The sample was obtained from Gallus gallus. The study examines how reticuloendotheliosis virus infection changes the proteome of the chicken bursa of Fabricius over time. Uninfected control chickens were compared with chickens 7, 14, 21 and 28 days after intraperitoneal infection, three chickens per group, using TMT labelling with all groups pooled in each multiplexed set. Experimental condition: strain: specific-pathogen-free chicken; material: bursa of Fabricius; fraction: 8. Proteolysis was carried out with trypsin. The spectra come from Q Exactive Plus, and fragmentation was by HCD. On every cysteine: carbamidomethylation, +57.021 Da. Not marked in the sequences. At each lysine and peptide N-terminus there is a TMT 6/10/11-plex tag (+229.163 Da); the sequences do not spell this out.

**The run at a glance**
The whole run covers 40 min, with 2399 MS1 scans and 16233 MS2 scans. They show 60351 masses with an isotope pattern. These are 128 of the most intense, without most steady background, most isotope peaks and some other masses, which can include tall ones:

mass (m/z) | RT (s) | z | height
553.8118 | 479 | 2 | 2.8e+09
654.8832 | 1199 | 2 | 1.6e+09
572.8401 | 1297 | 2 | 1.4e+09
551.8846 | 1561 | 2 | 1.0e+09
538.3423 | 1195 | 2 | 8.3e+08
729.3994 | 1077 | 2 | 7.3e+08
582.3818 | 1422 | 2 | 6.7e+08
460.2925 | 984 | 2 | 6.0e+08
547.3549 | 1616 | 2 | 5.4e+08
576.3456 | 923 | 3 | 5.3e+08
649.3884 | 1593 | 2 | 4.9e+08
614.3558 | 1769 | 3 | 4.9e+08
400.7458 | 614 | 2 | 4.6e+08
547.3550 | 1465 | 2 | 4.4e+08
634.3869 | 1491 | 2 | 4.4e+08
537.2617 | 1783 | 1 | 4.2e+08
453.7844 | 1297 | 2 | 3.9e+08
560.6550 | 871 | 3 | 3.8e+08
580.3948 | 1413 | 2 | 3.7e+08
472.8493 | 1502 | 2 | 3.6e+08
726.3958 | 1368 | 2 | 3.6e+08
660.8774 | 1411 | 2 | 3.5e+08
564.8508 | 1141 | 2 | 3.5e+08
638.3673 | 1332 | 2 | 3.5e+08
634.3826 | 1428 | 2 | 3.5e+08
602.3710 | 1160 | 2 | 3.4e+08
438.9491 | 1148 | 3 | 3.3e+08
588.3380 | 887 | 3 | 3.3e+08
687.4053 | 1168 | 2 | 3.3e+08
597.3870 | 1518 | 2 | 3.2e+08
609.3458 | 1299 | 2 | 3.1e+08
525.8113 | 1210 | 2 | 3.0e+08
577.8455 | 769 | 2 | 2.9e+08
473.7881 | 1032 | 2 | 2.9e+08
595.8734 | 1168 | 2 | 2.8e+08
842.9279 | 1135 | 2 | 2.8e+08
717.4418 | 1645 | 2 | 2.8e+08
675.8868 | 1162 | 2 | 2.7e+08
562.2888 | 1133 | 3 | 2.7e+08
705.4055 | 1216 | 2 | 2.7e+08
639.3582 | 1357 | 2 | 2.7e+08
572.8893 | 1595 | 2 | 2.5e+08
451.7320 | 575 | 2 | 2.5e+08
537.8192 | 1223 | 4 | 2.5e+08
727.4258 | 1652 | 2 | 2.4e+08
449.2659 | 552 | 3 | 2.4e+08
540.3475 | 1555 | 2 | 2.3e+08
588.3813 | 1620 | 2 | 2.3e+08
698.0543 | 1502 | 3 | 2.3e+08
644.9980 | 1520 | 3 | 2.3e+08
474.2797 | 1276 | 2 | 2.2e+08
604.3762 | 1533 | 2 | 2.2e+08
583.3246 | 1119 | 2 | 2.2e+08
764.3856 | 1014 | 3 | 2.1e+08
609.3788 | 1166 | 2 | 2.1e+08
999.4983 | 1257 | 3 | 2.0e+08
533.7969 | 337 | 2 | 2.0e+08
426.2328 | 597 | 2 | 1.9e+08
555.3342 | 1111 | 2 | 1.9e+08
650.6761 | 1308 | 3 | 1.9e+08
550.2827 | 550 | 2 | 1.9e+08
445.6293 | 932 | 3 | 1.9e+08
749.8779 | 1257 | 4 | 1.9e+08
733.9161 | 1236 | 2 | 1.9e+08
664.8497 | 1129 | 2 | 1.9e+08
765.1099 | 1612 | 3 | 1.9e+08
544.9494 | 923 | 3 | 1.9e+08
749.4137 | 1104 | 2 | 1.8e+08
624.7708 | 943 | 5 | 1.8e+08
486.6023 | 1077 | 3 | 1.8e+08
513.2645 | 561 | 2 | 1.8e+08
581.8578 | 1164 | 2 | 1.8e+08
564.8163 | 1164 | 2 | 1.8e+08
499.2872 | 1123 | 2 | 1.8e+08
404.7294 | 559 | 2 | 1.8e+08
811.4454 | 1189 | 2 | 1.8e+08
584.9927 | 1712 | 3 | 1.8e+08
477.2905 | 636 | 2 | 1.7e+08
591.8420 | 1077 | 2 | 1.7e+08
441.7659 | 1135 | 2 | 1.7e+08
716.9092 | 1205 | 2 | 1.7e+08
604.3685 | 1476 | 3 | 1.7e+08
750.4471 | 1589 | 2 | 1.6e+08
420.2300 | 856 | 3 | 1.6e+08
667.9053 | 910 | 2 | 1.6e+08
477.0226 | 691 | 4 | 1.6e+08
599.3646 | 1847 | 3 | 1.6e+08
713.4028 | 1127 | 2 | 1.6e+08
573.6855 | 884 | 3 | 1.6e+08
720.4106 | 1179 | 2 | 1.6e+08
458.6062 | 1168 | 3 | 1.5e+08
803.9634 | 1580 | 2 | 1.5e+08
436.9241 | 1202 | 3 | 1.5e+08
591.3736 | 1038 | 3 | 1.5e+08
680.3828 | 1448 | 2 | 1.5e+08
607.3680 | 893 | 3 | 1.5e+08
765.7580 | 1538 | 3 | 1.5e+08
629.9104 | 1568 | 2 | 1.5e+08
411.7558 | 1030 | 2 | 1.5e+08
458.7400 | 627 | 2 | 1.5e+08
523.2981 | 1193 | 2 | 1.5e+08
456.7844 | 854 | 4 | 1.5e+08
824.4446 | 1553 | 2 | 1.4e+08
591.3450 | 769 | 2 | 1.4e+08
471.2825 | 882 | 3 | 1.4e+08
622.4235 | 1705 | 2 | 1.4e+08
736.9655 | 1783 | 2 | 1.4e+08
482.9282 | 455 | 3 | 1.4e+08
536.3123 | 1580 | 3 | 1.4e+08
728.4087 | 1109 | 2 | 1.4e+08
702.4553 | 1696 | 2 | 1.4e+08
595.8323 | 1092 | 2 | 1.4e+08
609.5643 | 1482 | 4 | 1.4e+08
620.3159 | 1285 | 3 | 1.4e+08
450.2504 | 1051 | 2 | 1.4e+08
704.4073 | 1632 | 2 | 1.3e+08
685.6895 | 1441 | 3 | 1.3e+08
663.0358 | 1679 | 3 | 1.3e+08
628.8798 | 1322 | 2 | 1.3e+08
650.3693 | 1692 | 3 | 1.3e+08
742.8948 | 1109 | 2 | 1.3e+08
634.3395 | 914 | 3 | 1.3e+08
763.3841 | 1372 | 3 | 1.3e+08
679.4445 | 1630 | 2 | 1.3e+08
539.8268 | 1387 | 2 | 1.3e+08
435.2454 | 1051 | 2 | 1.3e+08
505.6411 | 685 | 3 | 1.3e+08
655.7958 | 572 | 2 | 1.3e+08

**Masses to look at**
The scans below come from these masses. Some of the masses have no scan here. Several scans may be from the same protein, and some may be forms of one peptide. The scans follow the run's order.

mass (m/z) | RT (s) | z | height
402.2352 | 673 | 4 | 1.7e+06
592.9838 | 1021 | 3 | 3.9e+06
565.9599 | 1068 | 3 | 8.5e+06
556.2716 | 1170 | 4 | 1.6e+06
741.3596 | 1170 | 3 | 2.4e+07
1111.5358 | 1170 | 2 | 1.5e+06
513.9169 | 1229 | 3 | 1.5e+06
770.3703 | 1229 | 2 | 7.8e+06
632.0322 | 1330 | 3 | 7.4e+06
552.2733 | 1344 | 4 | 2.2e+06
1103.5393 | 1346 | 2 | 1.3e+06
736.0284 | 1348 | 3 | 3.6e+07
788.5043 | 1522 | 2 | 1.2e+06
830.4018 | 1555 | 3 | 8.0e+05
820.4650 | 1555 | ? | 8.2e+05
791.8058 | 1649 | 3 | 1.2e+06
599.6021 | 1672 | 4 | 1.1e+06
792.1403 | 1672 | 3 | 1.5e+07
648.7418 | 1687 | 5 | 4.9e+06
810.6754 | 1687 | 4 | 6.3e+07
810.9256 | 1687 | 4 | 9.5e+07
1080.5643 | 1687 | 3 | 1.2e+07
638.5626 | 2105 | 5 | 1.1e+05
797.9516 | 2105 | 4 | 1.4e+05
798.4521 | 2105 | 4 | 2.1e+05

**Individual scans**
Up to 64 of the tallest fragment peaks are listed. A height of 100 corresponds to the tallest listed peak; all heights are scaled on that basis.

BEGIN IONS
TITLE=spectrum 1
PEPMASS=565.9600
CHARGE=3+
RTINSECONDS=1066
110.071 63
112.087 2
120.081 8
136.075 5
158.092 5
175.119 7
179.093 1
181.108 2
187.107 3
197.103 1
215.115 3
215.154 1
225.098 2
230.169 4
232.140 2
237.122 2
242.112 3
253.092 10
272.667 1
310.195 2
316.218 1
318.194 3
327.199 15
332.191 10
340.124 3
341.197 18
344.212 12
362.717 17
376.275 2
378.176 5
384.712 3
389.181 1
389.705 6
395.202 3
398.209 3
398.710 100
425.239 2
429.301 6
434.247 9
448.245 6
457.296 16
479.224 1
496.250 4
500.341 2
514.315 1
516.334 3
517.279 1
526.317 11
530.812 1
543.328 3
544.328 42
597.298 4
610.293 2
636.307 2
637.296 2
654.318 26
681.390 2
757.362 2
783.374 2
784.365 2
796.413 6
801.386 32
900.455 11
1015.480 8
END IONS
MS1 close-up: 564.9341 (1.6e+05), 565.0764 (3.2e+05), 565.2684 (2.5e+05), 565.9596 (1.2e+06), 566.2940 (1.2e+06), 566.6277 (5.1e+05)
Annotation: 175.12 y1, 232.14 y2, 395.20 y3, 496.25 y4, 597.30 y5, 654.32 y6, 801.39 y7, 900.46 y8, 1015.48 y9, 344.21 b1, 457.30 b2, 544.33 b3, 681.39 b4, 341.20 b4(2+), 796.41 b5, 398.71 b5(2+), 448.25 b6(2+), 158.09 y1-NH3, 215.12 y2-NH3, 378.18 y3-NH3, 479.22 y4-NH3, 636.31 y6-H2O, 637.30 y6-NH3, 783.37 y7-H2O, 784.37 y7-NH3, 526.32 b3-H2O, 332.19 b4-H2O(2+), 389.71 b5-H2O(2+), 316.22 a1, 429.30 a2, 516.33 a3, 197.10 internal-SH-CO, 225.10 internal-SH, 253.09 internal-HD, 340.12 internal-SHD, 110.07 immonium H, 112.09 immonium R-NH3, 120.08 immonium F, 136.08 immonium Y, 230.17 tag ion
Suggested sequence: NISHDVFGTTYGR (confidence 0.99)
From: Ribosome production factor 2 homolog (RPF2, A0A1D5PVA3)

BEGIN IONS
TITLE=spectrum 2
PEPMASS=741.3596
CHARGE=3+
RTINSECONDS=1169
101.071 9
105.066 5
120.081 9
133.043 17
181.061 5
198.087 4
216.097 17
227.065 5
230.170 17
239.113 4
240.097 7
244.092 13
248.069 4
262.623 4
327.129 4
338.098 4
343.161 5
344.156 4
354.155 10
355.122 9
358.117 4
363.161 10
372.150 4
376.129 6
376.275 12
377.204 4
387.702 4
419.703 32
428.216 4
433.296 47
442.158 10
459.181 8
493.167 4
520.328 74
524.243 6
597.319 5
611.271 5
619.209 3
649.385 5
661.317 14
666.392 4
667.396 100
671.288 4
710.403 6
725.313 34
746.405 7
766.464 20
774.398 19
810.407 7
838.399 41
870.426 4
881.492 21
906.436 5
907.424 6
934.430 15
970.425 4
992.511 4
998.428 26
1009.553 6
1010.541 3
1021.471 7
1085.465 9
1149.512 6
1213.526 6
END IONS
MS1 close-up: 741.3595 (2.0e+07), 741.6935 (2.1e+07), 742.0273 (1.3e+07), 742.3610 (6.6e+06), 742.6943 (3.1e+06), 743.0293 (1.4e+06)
Annotation: 376.28 y1, 433.30 y2, 520.33 y3, 667.40 y4, 766.46 y5, 881.49 y6, 1009.55 y7, 377.20 b1, 524.24 b2, 611.27 b3, 725.31 b4, 838.40 b5, 998.43 b6, 1085.47 b7, 1213.53 b8, 649.39 y4-H2O, 661.32 b4-CH4SO, 774.40 b5-CH4SO, 934.43 b6-CH4SO, 810.41 a5, 198.09 internal-SQ-H2O, 216.10 internal-SQ, 244.09 internal-QD, 248.07 internal-CS, 343.16 internal-QDV, 344.16 internal-SQQ, 358.12 internal-CSQ-H2O, 372.15 internal-QQD, 376.13 internal-CSQ, 459.18 internal-SQQD, 101.07 immonium Q, 120.08 immonium F, 133.04 immonium C(cam), 230.17 tag ion
Suggested sequence: M[+15.9949]M[+15.9949]SNLCSQQDVFSGK (confidence 0.99)
From: Albumin (ALB, P19121)

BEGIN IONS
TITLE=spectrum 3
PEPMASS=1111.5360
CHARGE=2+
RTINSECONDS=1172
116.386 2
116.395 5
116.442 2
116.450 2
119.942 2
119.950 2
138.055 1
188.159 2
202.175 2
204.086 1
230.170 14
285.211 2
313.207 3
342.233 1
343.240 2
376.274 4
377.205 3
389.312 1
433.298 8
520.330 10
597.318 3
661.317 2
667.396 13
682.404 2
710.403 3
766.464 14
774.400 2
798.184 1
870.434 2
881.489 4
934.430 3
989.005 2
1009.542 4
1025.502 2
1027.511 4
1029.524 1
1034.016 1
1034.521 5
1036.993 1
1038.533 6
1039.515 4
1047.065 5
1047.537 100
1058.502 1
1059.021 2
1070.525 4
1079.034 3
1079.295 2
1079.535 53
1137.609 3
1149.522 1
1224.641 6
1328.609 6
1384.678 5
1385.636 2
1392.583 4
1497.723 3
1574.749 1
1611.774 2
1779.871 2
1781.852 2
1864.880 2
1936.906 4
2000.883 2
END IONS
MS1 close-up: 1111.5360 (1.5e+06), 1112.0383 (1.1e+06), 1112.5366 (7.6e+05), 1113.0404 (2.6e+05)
Same neutral mass as scan 2, at another charge and at about the same time. The peaks in common include that scan's b1, y1, y2, y3, y4, y5, y6 and y7.
Annotation: 376.27 y1, 433.30 y2, 520.33 y3, 667.40 y4, 766.46 y5, 881.49 y6, 1009.54 y7, 1137.61 y8, 1224.64 y9, 1384.68 y10, 377.21 b1, 661.32 b4-CH4SO, 774.40 b5-CH4SO, 934.43 b6-CH4SO, 1149.52 b8-CH4SO, 1079.54 prec-CH4SO(2+), 230.17 tag ion
Suggested sequence: M[+15.9949]M[+15.9949]SNLCSQQDVFSGK (confidence 0.99)
From: Albumin (ALB, P19121)

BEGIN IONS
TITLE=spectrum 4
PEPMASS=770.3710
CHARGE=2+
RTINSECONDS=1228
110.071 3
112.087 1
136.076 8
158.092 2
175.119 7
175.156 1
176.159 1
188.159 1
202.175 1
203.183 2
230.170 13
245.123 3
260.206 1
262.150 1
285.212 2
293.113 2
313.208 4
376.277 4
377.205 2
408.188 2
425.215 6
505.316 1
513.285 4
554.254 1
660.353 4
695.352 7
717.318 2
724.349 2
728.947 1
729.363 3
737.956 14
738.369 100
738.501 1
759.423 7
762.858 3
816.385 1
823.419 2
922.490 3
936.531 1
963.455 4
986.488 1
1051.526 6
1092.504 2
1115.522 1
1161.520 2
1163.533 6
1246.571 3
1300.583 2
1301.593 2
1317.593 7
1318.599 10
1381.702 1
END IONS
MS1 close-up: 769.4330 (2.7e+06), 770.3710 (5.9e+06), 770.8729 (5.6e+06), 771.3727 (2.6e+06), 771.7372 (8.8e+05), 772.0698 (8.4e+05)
Annotation: 175.12 y1, 262.15 y2, 425.22 y3, 554.25 y4, 717.32 y5, 816.39 y6, 963.46 y7, 1092.50 y8, 1163.53 y9, 377.21 b1, 724.35 b4, 823.42 b5, 986.49 b6, 1115.52 b7, 158.09 y1-NH3, 245.12 y2-NH3, 408.19 y3-NH3, 513.29 b3-CH4SO, 660.35 b4-CH4SO, 759.42 b5-CH4SO, 922.49 b6-CH4SO, 1051.53 b7-CH4SO, 738.37 prec-CH4SO(2+), 112.09 immonium R-NH3, 136.08 immonium Y, 230.17 tag ion
Suggested sequence: M[+15.9949]AEFVYEYSR (confidence 0.99)
From: Albumin (ALB, P19121)

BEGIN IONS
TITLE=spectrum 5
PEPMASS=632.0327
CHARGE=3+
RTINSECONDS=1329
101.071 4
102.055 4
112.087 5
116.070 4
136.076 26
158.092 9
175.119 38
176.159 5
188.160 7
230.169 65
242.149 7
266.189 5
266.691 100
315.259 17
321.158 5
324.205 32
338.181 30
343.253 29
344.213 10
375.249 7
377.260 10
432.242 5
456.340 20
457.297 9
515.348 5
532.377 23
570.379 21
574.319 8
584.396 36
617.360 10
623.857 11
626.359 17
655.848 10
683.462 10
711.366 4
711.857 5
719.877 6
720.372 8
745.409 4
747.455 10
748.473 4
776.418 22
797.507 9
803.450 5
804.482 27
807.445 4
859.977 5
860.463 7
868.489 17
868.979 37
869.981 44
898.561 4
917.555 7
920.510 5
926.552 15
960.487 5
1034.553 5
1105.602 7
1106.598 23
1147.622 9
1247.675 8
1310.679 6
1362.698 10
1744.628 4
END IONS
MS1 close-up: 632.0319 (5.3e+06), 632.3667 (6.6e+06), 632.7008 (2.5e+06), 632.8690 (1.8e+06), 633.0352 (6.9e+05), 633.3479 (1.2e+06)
Annotation: 175.12 y1, 532.38 y2, 266.69 y2(2+), 324.21 y3(2+), 432.24 y5(2+), 1147.62 y8, 574.32 y8(2+), 1310.68 y9, 655.85 y9(2+), 719.88 y10(2+), 776.42 y11(2+), 343.25 b1, 456.34 b2, 584.40 b3, 747.46 b4, 804.48 b5, 917.56 b6, 1247.68 b9, 1362.70 b10, 158.09 y1-NH3, 515.35 y2-NH3, 745.41 y4-NH3, 960.49 y6-NH3, 711.37 y10-NH3(2+), 315.26 a1, 626.36 prec-NH3(3+), 242.15 internal-LQ, 101.07 immonium Q, 112.09 immonium R-NH3, 136.08 immonium Y, 230.17 tag ion
Suggested sequence: LLQYGINTDDKR (confidence 0.99)
From: Importin 9 (IPO9, F1NRZ6)

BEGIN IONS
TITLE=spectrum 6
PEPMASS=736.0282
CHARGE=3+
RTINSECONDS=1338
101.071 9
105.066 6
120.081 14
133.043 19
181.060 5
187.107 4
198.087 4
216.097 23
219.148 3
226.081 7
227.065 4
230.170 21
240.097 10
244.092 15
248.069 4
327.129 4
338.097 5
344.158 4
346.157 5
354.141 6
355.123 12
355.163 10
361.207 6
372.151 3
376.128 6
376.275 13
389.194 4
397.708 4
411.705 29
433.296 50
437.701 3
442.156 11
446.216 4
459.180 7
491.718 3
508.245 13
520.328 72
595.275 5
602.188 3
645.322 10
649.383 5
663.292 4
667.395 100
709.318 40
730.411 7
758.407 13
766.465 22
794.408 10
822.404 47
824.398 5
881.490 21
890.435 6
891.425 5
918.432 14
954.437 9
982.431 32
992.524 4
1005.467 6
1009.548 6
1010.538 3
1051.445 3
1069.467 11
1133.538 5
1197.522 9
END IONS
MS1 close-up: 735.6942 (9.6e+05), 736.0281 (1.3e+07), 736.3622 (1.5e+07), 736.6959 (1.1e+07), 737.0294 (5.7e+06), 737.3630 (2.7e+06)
Compared with scan 2, the neutral mass is about 15.99 Da lighter. Recurring here: that scan's y1, y2, y3, y4, y5, y6 and y7. Moved by the same mass: that scan's b1 to 361.21, b2 to 508.25, b3 to 595.28, b4 to 709.32, b5 to 822.40.
Annotation: 376.28 y1, 433.30 y2, 520.33 y3, 667.40 y4, 766.47 y5, 881.49 y6, 1009.55 y7, 361.21 b1, 508.25 b2, 595.28 b3, 709.32 b4, 822.40 b5, 982.43 b6, 1069.47 b7, 1197.52 b8, 649.38 y4-H2O, 992.52 y7-NH3, 645.32 b4-CH4SO, 758.41 b5-CH4SO, 918.43 b6-CH4SO, 1005.47 b7-CH4SO, 1051.45 b7-H2O, 794.41 a5, 954.44 a6, 198.09 internal-SQ-H2O, 216.10 internal-SQ, 244.09 internal-QD, 248.07 internal-CS, 344.16 internal-SQQ, 372.15 internal-QQD, 376.13 internal-CSQ, 459.18 internal-SQQD, 101.07 immonium Q, 120.08 immonium F, 133.04 immonium C(cam), 230.17 tag ion
Suggested sequence: MM[+15.9949]SNLCSQQDVFSGK (confidence 0.90) or M[+15.9949]MSNLCSQQDVFSGK (confidence 0.05)
From: Albumin (ALB, P19121)

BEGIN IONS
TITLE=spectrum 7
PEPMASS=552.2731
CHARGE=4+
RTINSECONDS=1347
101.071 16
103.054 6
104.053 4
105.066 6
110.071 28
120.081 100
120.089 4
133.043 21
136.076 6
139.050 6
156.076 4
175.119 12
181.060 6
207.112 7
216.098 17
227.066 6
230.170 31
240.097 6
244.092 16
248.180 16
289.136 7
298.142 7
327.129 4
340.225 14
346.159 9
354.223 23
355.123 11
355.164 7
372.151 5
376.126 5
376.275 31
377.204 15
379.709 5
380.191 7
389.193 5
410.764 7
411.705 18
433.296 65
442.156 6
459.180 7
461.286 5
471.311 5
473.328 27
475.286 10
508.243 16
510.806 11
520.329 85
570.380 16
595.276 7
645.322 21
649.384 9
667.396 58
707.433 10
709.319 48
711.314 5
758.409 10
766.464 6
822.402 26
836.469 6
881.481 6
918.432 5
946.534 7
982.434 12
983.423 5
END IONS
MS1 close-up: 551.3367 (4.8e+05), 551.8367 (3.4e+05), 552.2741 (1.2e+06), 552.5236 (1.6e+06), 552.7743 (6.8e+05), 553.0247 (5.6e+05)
The same neutral mass as scan 6, in a different charge state and at about the same time. A modification may sit on another residue here, which would move the fragments between the two sites. The peaks in common include that scan's b4, b5, b6, y1, y2, y3, y4 and y5.
Annotation: 376.28 y1, 433.30 y2, 520.33 y3, 667.40 y4, 766.46 y5, 377.20 b1, 508.24 b2, 595.28 b3, 709.32 b4, 822.40 b5, 982.43 b6, 649.38 y4-H2O, 645.32 b4-CH4SO, 758.41 b5-CH4SO, 918.43 b6-CH4SO, 216.10 internal-SQ, 244.09 internal-QD, 372.15 internal-QQD, 376.13 internal-CSQ, 459.18 internal-SQQD, 101.07 immonium Q, 104.05 immonium M, 120.08 immonium F, 133.04 immonium C(cam), 230.17 tag ion
Suggested sequence: M[+15.9949]MSNLCSQQDVFSGK (confidence 0.95) or MM[+15.9949]SNLCSQQDVFSGK (confidence 0.05)
From: Albumin (ALB, P19121)

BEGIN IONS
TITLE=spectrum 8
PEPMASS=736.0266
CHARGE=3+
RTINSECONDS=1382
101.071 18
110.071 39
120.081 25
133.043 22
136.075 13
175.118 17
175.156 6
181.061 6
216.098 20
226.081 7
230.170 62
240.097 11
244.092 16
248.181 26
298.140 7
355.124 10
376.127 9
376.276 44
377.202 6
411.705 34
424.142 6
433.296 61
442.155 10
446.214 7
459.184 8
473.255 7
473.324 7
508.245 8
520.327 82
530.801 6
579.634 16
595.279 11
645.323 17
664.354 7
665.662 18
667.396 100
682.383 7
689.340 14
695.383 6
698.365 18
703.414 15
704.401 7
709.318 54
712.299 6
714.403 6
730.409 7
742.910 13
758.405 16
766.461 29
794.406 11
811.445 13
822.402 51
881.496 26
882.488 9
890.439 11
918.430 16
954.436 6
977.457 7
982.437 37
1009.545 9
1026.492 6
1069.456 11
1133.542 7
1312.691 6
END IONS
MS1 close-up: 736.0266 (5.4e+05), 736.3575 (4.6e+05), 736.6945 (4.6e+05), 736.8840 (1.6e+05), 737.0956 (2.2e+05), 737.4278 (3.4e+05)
Same precursor as scan 6. A modification may sit on another residue here, which would move the fragments between the two sites. The peaks in common include that scan's b7, y1, y2, y3, y4, y5, y6 and y7.
Annotation: 376.28 y1, 433.30 y2, 520.33 y3, 667.40 y4, 766.46 y5, 881.50 y6, 1009.55 y7, 377.20 b1, 508.25 b2, 595.28 b3, 709.32 b4, 822.40 b5, 982.44 b6, 1069.46 b7, 645.32 b4-CH4SO, 758.41 b5-CH4SO, 918.43 b6-CH4SO, 794.41 a5, 954.44 a6, 216.10 internal-SQ, 244.09 internal-QD, 376.13 internal-CSQ, 459.18 internal-SQQD, 101.07 immonium Q, 120.08 immonium F, 133.04 immonium C(cam), 230.17 tag ion
Suggested sequence: M[+15.9949]MSNLCSQQDVFSGK (confidence 0.90) or MM[+15.9949]SNLCSQQDVFSGK (confidence 0.05)
From: Albumin (ALB, P19121)

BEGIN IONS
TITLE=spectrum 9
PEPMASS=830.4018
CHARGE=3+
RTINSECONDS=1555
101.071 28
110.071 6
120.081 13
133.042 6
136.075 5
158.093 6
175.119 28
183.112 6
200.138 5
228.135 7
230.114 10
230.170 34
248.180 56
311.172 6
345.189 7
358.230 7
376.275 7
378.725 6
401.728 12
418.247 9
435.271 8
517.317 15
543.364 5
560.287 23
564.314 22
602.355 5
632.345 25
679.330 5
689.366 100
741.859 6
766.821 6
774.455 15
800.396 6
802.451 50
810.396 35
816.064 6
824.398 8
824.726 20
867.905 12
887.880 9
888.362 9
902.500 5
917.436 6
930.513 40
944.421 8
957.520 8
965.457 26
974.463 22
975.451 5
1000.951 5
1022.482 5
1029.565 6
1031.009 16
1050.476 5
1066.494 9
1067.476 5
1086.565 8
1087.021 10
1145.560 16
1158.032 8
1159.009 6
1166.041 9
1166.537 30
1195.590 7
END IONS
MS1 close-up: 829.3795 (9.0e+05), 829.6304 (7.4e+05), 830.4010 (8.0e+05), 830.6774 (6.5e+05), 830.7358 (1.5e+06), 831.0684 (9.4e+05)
Annotation: none made
Suggested sequence: no reliable match

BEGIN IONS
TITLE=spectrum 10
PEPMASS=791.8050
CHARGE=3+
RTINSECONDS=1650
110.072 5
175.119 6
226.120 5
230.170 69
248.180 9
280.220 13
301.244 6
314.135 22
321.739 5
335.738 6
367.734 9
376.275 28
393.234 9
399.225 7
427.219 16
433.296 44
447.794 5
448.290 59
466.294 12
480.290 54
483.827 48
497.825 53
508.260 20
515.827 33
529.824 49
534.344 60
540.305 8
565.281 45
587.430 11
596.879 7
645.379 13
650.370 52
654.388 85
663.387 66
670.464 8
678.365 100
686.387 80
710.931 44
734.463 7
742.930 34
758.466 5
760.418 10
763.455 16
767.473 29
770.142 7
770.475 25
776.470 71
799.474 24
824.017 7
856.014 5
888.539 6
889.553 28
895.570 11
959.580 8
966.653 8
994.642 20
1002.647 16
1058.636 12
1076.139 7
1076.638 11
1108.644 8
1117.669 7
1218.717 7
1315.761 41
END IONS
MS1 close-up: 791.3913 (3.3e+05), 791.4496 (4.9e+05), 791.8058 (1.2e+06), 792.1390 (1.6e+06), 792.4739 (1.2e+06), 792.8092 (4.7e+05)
Annotation: 376.28 y1, 433.30 y2, 534.34 y3, 663.39 y4, 776.47 y5, 889.55 y6, 1002.65 y7, 1117.67 y8, 1218.72 y9, 1315.76 y10, 587.43 b1, 734.46 b2, 367.73 b2(2+), 959.58 b4, 480.29 b4(2+), 1058.64 b5, 529.82 b5(2+), 686.39 b8(2+), 742.93 b9(2+), 799.47 b10(2+), 856.01 b11(2+), 645.38 y4-H2O, 758.47 y5-H2O, 670.46 b2-CH4SO, 895.57 b4-CH4SO, 994.64 b5-CH4SO, 770.48 prec-CH4SO(3+), 226.12 internal-PQ, 314.14 internal-PTD, 427.22 internal-PTDL, 540.31 internal-PTDLL, 230.17 tag ion
Suggested sequence: KM[+15.9949]PQVPTDLLLETGK (confidence 0.99)
From: Albumin (ALB, P19121)

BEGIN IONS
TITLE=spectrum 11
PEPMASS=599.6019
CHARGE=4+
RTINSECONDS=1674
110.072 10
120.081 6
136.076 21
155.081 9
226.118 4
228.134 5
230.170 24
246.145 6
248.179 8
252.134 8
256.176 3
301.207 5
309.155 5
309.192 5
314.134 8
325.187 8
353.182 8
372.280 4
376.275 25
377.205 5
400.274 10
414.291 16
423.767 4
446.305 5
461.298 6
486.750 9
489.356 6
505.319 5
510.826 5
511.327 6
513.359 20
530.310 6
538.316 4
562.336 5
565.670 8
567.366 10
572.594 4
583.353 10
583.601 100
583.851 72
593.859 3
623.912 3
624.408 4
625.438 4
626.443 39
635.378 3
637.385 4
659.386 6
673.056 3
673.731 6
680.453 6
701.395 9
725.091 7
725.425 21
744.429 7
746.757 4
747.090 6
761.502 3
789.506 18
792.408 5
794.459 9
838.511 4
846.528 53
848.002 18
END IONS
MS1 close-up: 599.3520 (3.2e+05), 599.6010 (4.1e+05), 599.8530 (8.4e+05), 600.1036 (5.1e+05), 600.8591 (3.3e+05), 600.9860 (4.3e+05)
Annotation: 376.28 y1, 446.31 y4(2+), 510.83 y5(2+), 567.37 y6(2+), 623.91 y7(2+), 680.45 y8(2+), 848.00 y11(2+), 565.67 y11(3+), 673.73 y14(3+), 377.21 b1, 701.40 b4, 538.32 b3-CH4SO, 637.39 b4-CH4SO, 583.60 prec-CH4SO(4+), 230.17 tag ion, 511.33 y5(2+) iso1, 583.85 prec-CH4SO(4+) iso1
Suggested sequence: M[+15.9949]PQVPTDLLLETGKK with a sodium ion in place of a proton (+21.982 Da); the site is not settled (confidence 0.40)
From: Albumin (ALB, P19121), if the peptide is right

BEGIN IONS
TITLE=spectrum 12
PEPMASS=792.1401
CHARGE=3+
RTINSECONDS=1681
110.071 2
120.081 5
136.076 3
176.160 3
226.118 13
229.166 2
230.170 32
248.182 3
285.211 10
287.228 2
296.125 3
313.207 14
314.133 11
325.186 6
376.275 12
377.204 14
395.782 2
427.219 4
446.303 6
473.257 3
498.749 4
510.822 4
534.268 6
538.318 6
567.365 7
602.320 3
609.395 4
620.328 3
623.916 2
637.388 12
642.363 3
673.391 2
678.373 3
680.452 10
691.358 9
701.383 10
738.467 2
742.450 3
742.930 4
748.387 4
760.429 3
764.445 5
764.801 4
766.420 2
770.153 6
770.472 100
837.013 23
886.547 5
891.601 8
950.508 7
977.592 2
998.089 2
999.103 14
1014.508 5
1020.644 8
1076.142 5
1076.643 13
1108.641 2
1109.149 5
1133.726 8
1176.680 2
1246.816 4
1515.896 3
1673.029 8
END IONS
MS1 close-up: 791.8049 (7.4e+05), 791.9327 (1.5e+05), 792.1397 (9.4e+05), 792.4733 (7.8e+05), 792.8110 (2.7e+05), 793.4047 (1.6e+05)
Annotation: 376.28 y1, 395.78 y3(2+), 891.60 y4, 446.30 y4(2+), 1020.64 y5, 510.82 y5(2+), 1133.73 y6, 567.37 y6(2+), 1246.82 y7, 680.45 y8(2+), 1673.03 y11, 837.01 y11(2+), 886.55 y12(2+), 999.10 y14(2+), 377.20 b1, 602.32 b3, 701.38 b4, 1014.51 b7, 538.32 b3-CH4SO, 637.39 b4-CH4SO, 950.51 b7-CH4SO, 1176.68 b9-CH4SO, 673.39 a4, 770.47 prec-CH4SO(3+), 296.13 internal-PTD-H2O, 314.13 internal-PTD, 325.19 internal-PQV, 427.22 internal-PTDL, 230.17 tag ion
Suggested sequence: M[+15.9949]PQVPTDLLLETGKK isolated at M+1 (confidence 0.99)
From: Albumin (ALB, P19121)

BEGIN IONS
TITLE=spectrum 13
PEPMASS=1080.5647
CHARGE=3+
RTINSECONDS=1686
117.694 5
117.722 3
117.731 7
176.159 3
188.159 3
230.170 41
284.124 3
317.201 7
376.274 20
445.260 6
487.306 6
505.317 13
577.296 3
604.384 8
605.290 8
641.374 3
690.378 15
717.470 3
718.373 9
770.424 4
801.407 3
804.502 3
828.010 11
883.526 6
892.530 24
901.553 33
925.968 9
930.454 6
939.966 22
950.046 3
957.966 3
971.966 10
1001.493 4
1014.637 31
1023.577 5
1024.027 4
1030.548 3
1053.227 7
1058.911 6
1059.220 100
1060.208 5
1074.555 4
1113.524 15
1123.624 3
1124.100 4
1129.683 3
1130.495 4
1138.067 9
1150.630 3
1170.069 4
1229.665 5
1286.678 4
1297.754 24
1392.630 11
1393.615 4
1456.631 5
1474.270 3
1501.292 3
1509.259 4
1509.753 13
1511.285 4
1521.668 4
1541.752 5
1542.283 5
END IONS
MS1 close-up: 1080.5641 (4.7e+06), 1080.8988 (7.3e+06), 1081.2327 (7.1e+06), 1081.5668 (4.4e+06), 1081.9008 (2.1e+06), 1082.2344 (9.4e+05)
Annotation: 376.27 y1, 505.32 y2, 604.38 y3, 717.47 y4, 804.50 y5, 901.55 y6, 1014.64 y7, 1297.75 y10, 828.01 y11(2+), 892.53 y12(2+), 950.05 y13(2+), 1023.58 y14(2+), 1123.62 y16(2+), 317.20 b1, 445.26 b2, 605.29 b3, 718.37 b4, 1456.63 b10, 971.97 b12(2+), 1113.52 b15(2+), 1170.07 b16(2+), 487.31 y2-H2O, 883.53 y12-H2O(2+), 801.41 b5-CH4SO, 930.45 b6-CH4SO, 1001.49 b7-CH4SO, 1392.63 b10-CH4SO, 1521.67 b11-CH4SO, 577.30 a3, 690.38 a4, 1074.56 prec-H2O(3+), 284.12 internal-PAD, 230.17 tag ion
Suggested sequence: SQCIM[+15.9949]EAEFDEKPADLPSLVEK (confidence 0.99)
From: Albumin (ALB, P19121)

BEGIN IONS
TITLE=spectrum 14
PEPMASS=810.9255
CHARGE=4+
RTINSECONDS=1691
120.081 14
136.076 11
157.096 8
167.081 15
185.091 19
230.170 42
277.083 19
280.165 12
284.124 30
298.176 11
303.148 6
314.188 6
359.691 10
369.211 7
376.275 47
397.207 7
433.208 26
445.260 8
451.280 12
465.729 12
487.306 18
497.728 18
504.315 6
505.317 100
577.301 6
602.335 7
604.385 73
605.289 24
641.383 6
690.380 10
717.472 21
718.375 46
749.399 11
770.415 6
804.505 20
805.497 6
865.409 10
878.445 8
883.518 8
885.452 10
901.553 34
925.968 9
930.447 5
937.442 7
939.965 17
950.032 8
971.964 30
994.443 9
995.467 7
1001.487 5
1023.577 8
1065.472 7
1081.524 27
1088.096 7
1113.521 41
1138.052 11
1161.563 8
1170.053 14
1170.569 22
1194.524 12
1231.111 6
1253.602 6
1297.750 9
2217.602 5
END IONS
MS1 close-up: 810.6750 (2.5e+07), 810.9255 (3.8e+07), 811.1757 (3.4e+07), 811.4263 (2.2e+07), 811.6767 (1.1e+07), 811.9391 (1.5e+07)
Annotation: 376.28 y1, 505.32 y2, 604.39 y3, 717.47 y4, 804.51 y5, 901.55 y6, 451.28 y6(2+), 1297.75 y10, 1023.58 y14(2+), 1088.10 y15(2+), 445.26 b2, 605.29 b3, 718.38 b4, 865.41 b5, 994.44 b6, 1194.52 b8, 971.96 b12(2+), 1113.52 b15(2+), 1170.05 b16(2+), 487.31 y2-H2O, 883.52 y12-H2O(2+), 930.45 b6-CH4SO, 1001.49 b7-CH4SO, 1161.56 b16-NH3(2+), 1253.60 b18-NH3(2+), 577.30 a3, 690.38 a4, 157.10 internal-PS-CO, 167.08 internal-PS-H2O, 185.09 internal-PS, 277.08 internal-M[+15.9949]E, 280.17 internal-LPS-H2O, 284.12 internal-PAD, 298.18 internal-LPS, 397.21 internal-PADL, 602.34 internal-DEK, 641.38 internal-KPAD, 749.40 internal-FDEK, 120.08 immonium F, 230.17 tag ion
Suggested sequence: SQCIM[+15.9949]EAEFDEKPADLPSLVEK isolated at M+1 (confidence 0.99)
From: Albumin (ALB, P19121)

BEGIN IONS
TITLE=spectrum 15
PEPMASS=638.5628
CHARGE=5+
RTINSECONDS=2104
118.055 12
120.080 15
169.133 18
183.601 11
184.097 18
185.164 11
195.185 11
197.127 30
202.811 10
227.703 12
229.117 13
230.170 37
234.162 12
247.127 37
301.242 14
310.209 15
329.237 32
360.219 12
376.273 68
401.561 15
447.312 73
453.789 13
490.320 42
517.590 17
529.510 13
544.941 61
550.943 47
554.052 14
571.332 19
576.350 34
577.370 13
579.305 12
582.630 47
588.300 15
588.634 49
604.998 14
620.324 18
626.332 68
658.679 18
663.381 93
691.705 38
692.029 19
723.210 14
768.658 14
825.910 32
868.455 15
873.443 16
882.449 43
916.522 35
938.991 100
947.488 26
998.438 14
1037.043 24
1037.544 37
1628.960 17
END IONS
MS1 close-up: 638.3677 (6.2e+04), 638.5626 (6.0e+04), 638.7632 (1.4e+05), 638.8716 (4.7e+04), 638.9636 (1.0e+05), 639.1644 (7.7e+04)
Annotation: 376.27 y1, 447.31 y2, 576.35 y3, 663.38 y4, 825.91 b10(2+), 550.94 b10(3+), 882.45 b11(2+), 588.63 b11(3+), 938.99 b12(2+), 626.33 b12(3+), 658.68 b13(3+), 1037.04 b14(2+), 691.71 b14(3+), 873.44 b11-H2O(2+), 169.13 internal-PV-CO, 197.13 internal-PV, 310.21 internal-IPV, 120.08 immonium F, 230.17 tag ion, 1037.54 b14(2+) iso1
Suggested sequence: AM[+15.9949]ESHKDEFTIIPVLVGALSEAK (confidence 0.90)
From: Protein MEMO1 (MEMO1, A0A8V0XXE6)

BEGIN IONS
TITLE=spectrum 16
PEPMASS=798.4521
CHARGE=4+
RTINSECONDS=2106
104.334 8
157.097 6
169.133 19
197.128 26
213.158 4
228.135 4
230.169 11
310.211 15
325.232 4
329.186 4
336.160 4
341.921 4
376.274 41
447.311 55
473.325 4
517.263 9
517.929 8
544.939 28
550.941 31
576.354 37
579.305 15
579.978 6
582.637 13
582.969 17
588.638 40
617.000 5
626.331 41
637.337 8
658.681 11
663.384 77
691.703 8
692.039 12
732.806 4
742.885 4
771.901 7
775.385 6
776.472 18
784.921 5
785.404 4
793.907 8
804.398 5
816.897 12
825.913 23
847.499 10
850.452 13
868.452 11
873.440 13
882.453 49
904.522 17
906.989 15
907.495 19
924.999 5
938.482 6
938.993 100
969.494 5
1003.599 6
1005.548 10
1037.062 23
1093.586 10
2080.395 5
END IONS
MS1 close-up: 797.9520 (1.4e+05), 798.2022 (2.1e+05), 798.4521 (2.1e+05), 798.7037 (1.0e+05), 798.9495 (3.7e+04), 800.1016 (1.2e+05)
Annotation: 376.27 y1, 447.31 y2, 576.35 y3, 663.38 y4, 776.47 y5, 847.50 y6, 904.52 y7, 1003.60 y8, 637.34 b7(2+), 775.39 b9(2+), 517.26 b9(3+), 825.91 b10(2+), 550.94 b10(3+), 882.45 b11(2+), 588.64 b11(3+), 938.99 b12(2+), 626.33 b12(3+), 658.68 b13(3+), 1037.06 b14(2+), 691.70 b14(3+), 1093.59 b15(2+), 816.90 b10-H2O(2+), 873.44 b11-H2O(2+), 157.10 internal-VG, 169.13 internal-PV-CO, 197.13 internal-PV, 213.16 internal-VL, 228.14 internal-VGA, 310.21 internal-IPV, 230.17 tag ion, 692.04 b14(3+) iso1
Suggested sequence: AM[+15.9949]ESHKDEFTIIPVLVGALSEAK isolated at M+2 (confidence 0.95)
From: Protein MEMO1 (MEMO1, A0A8V0XXE6)

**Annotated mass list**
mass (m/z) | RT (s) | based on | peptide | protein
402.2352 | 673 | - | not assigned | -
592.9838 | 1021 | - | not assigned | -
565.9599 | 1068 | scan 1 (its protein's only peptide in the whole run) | NISHDVFGTTYGR | RPF2 (rests on one peptide)
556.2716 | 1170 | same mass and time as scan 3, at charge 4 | M[+15.9949]M[+15.9949]SNLCSQQDVFSGK | ALB
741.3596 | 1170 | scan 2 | M[+15.9949]M[+15.9949]SNLCSQQDVFSGK | ALB
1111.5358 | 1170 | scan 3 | M[+15.9949]M[+15.9949]SNLCSQQDVFSGK | ALB
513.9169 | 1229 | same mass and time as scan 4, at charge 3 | M[+15.9949]AEFVYEYSR | ALB
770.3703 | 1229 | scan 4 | M[+15.9949]AEFVYEYSR | ALB
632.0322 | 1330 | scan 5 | LLQYGINTDDKR | IPO9
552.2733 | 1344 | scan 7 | M[+15.9949]MSNLCSQQDVFSGK (site uncertain) | ALB
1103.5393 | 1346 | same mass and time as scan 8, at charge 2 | M[+15.9949]MSNLCSQQDVFSGK (site uncertain) | ALB
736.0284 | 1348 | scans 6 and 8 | MM[+15.9949]SNLCSQQDVFSGK (site uncertain) | ALB
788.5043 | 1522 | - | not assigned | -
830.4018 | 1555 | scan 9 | not assigned | -
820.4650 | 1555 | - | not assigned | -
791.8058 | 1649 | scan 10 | KM[+15.9949]PQVPTDLLLETGK | ALB
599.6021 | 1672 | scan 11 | M[+15.9949]PQVPTDLLLETGKK plus a sodium ion in place of a proton (+21.982 Da), site not determined (only a guess) | ALB, if the peptide is right
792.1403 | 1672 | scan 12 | M[+15.9949]PQVPTDLLLETGKK isolated at M+1 | ALB
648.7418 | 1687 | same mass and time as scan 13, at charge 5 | SQCIM[+15.9949]EAEFDEKPADLPSLVEK | ALB
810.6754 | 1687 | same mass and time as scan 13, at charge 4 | SQCIM[+15.9949]EAEFDEKPADLPSLVEK | ALB
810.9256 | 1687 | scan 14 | SQCIM[+15.9949]EAEFDEKPADLPSLVEK isolated at M+1 | ALB
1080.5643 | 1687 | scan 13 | SQCIM[+15.9949]EAEFDEKPADLPSLVEK | ALB
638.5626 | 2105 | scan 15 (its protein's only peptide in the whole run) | AM[+15.9949]ESHKDEFTIIPVLVGALSEAK | MEMO1 (rests on one peptide)
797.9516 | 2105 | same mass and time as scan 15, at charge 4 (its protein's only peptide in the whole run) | AM[+15.9949]ESHKDEFTIIPVLVGALSEAK | MEMO1 (rests on one peptide)
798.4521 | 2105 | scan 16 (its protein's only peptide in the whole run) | AM[+15.9949]ESHKDEFTIIPVLVGALSEAK isolated at M+2 | MEMO1 (rests on one peptide)

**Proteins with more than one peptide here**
- Scans 2, 3, 4, 6, 7, 8, 10, 12, 13 and 14: 5 peptides of Albumin (ALB, P19121). These scans cover residues 288-302, 315-336, 355-364 and 442-457 of its 615 residues. Scan 11 may belong here too.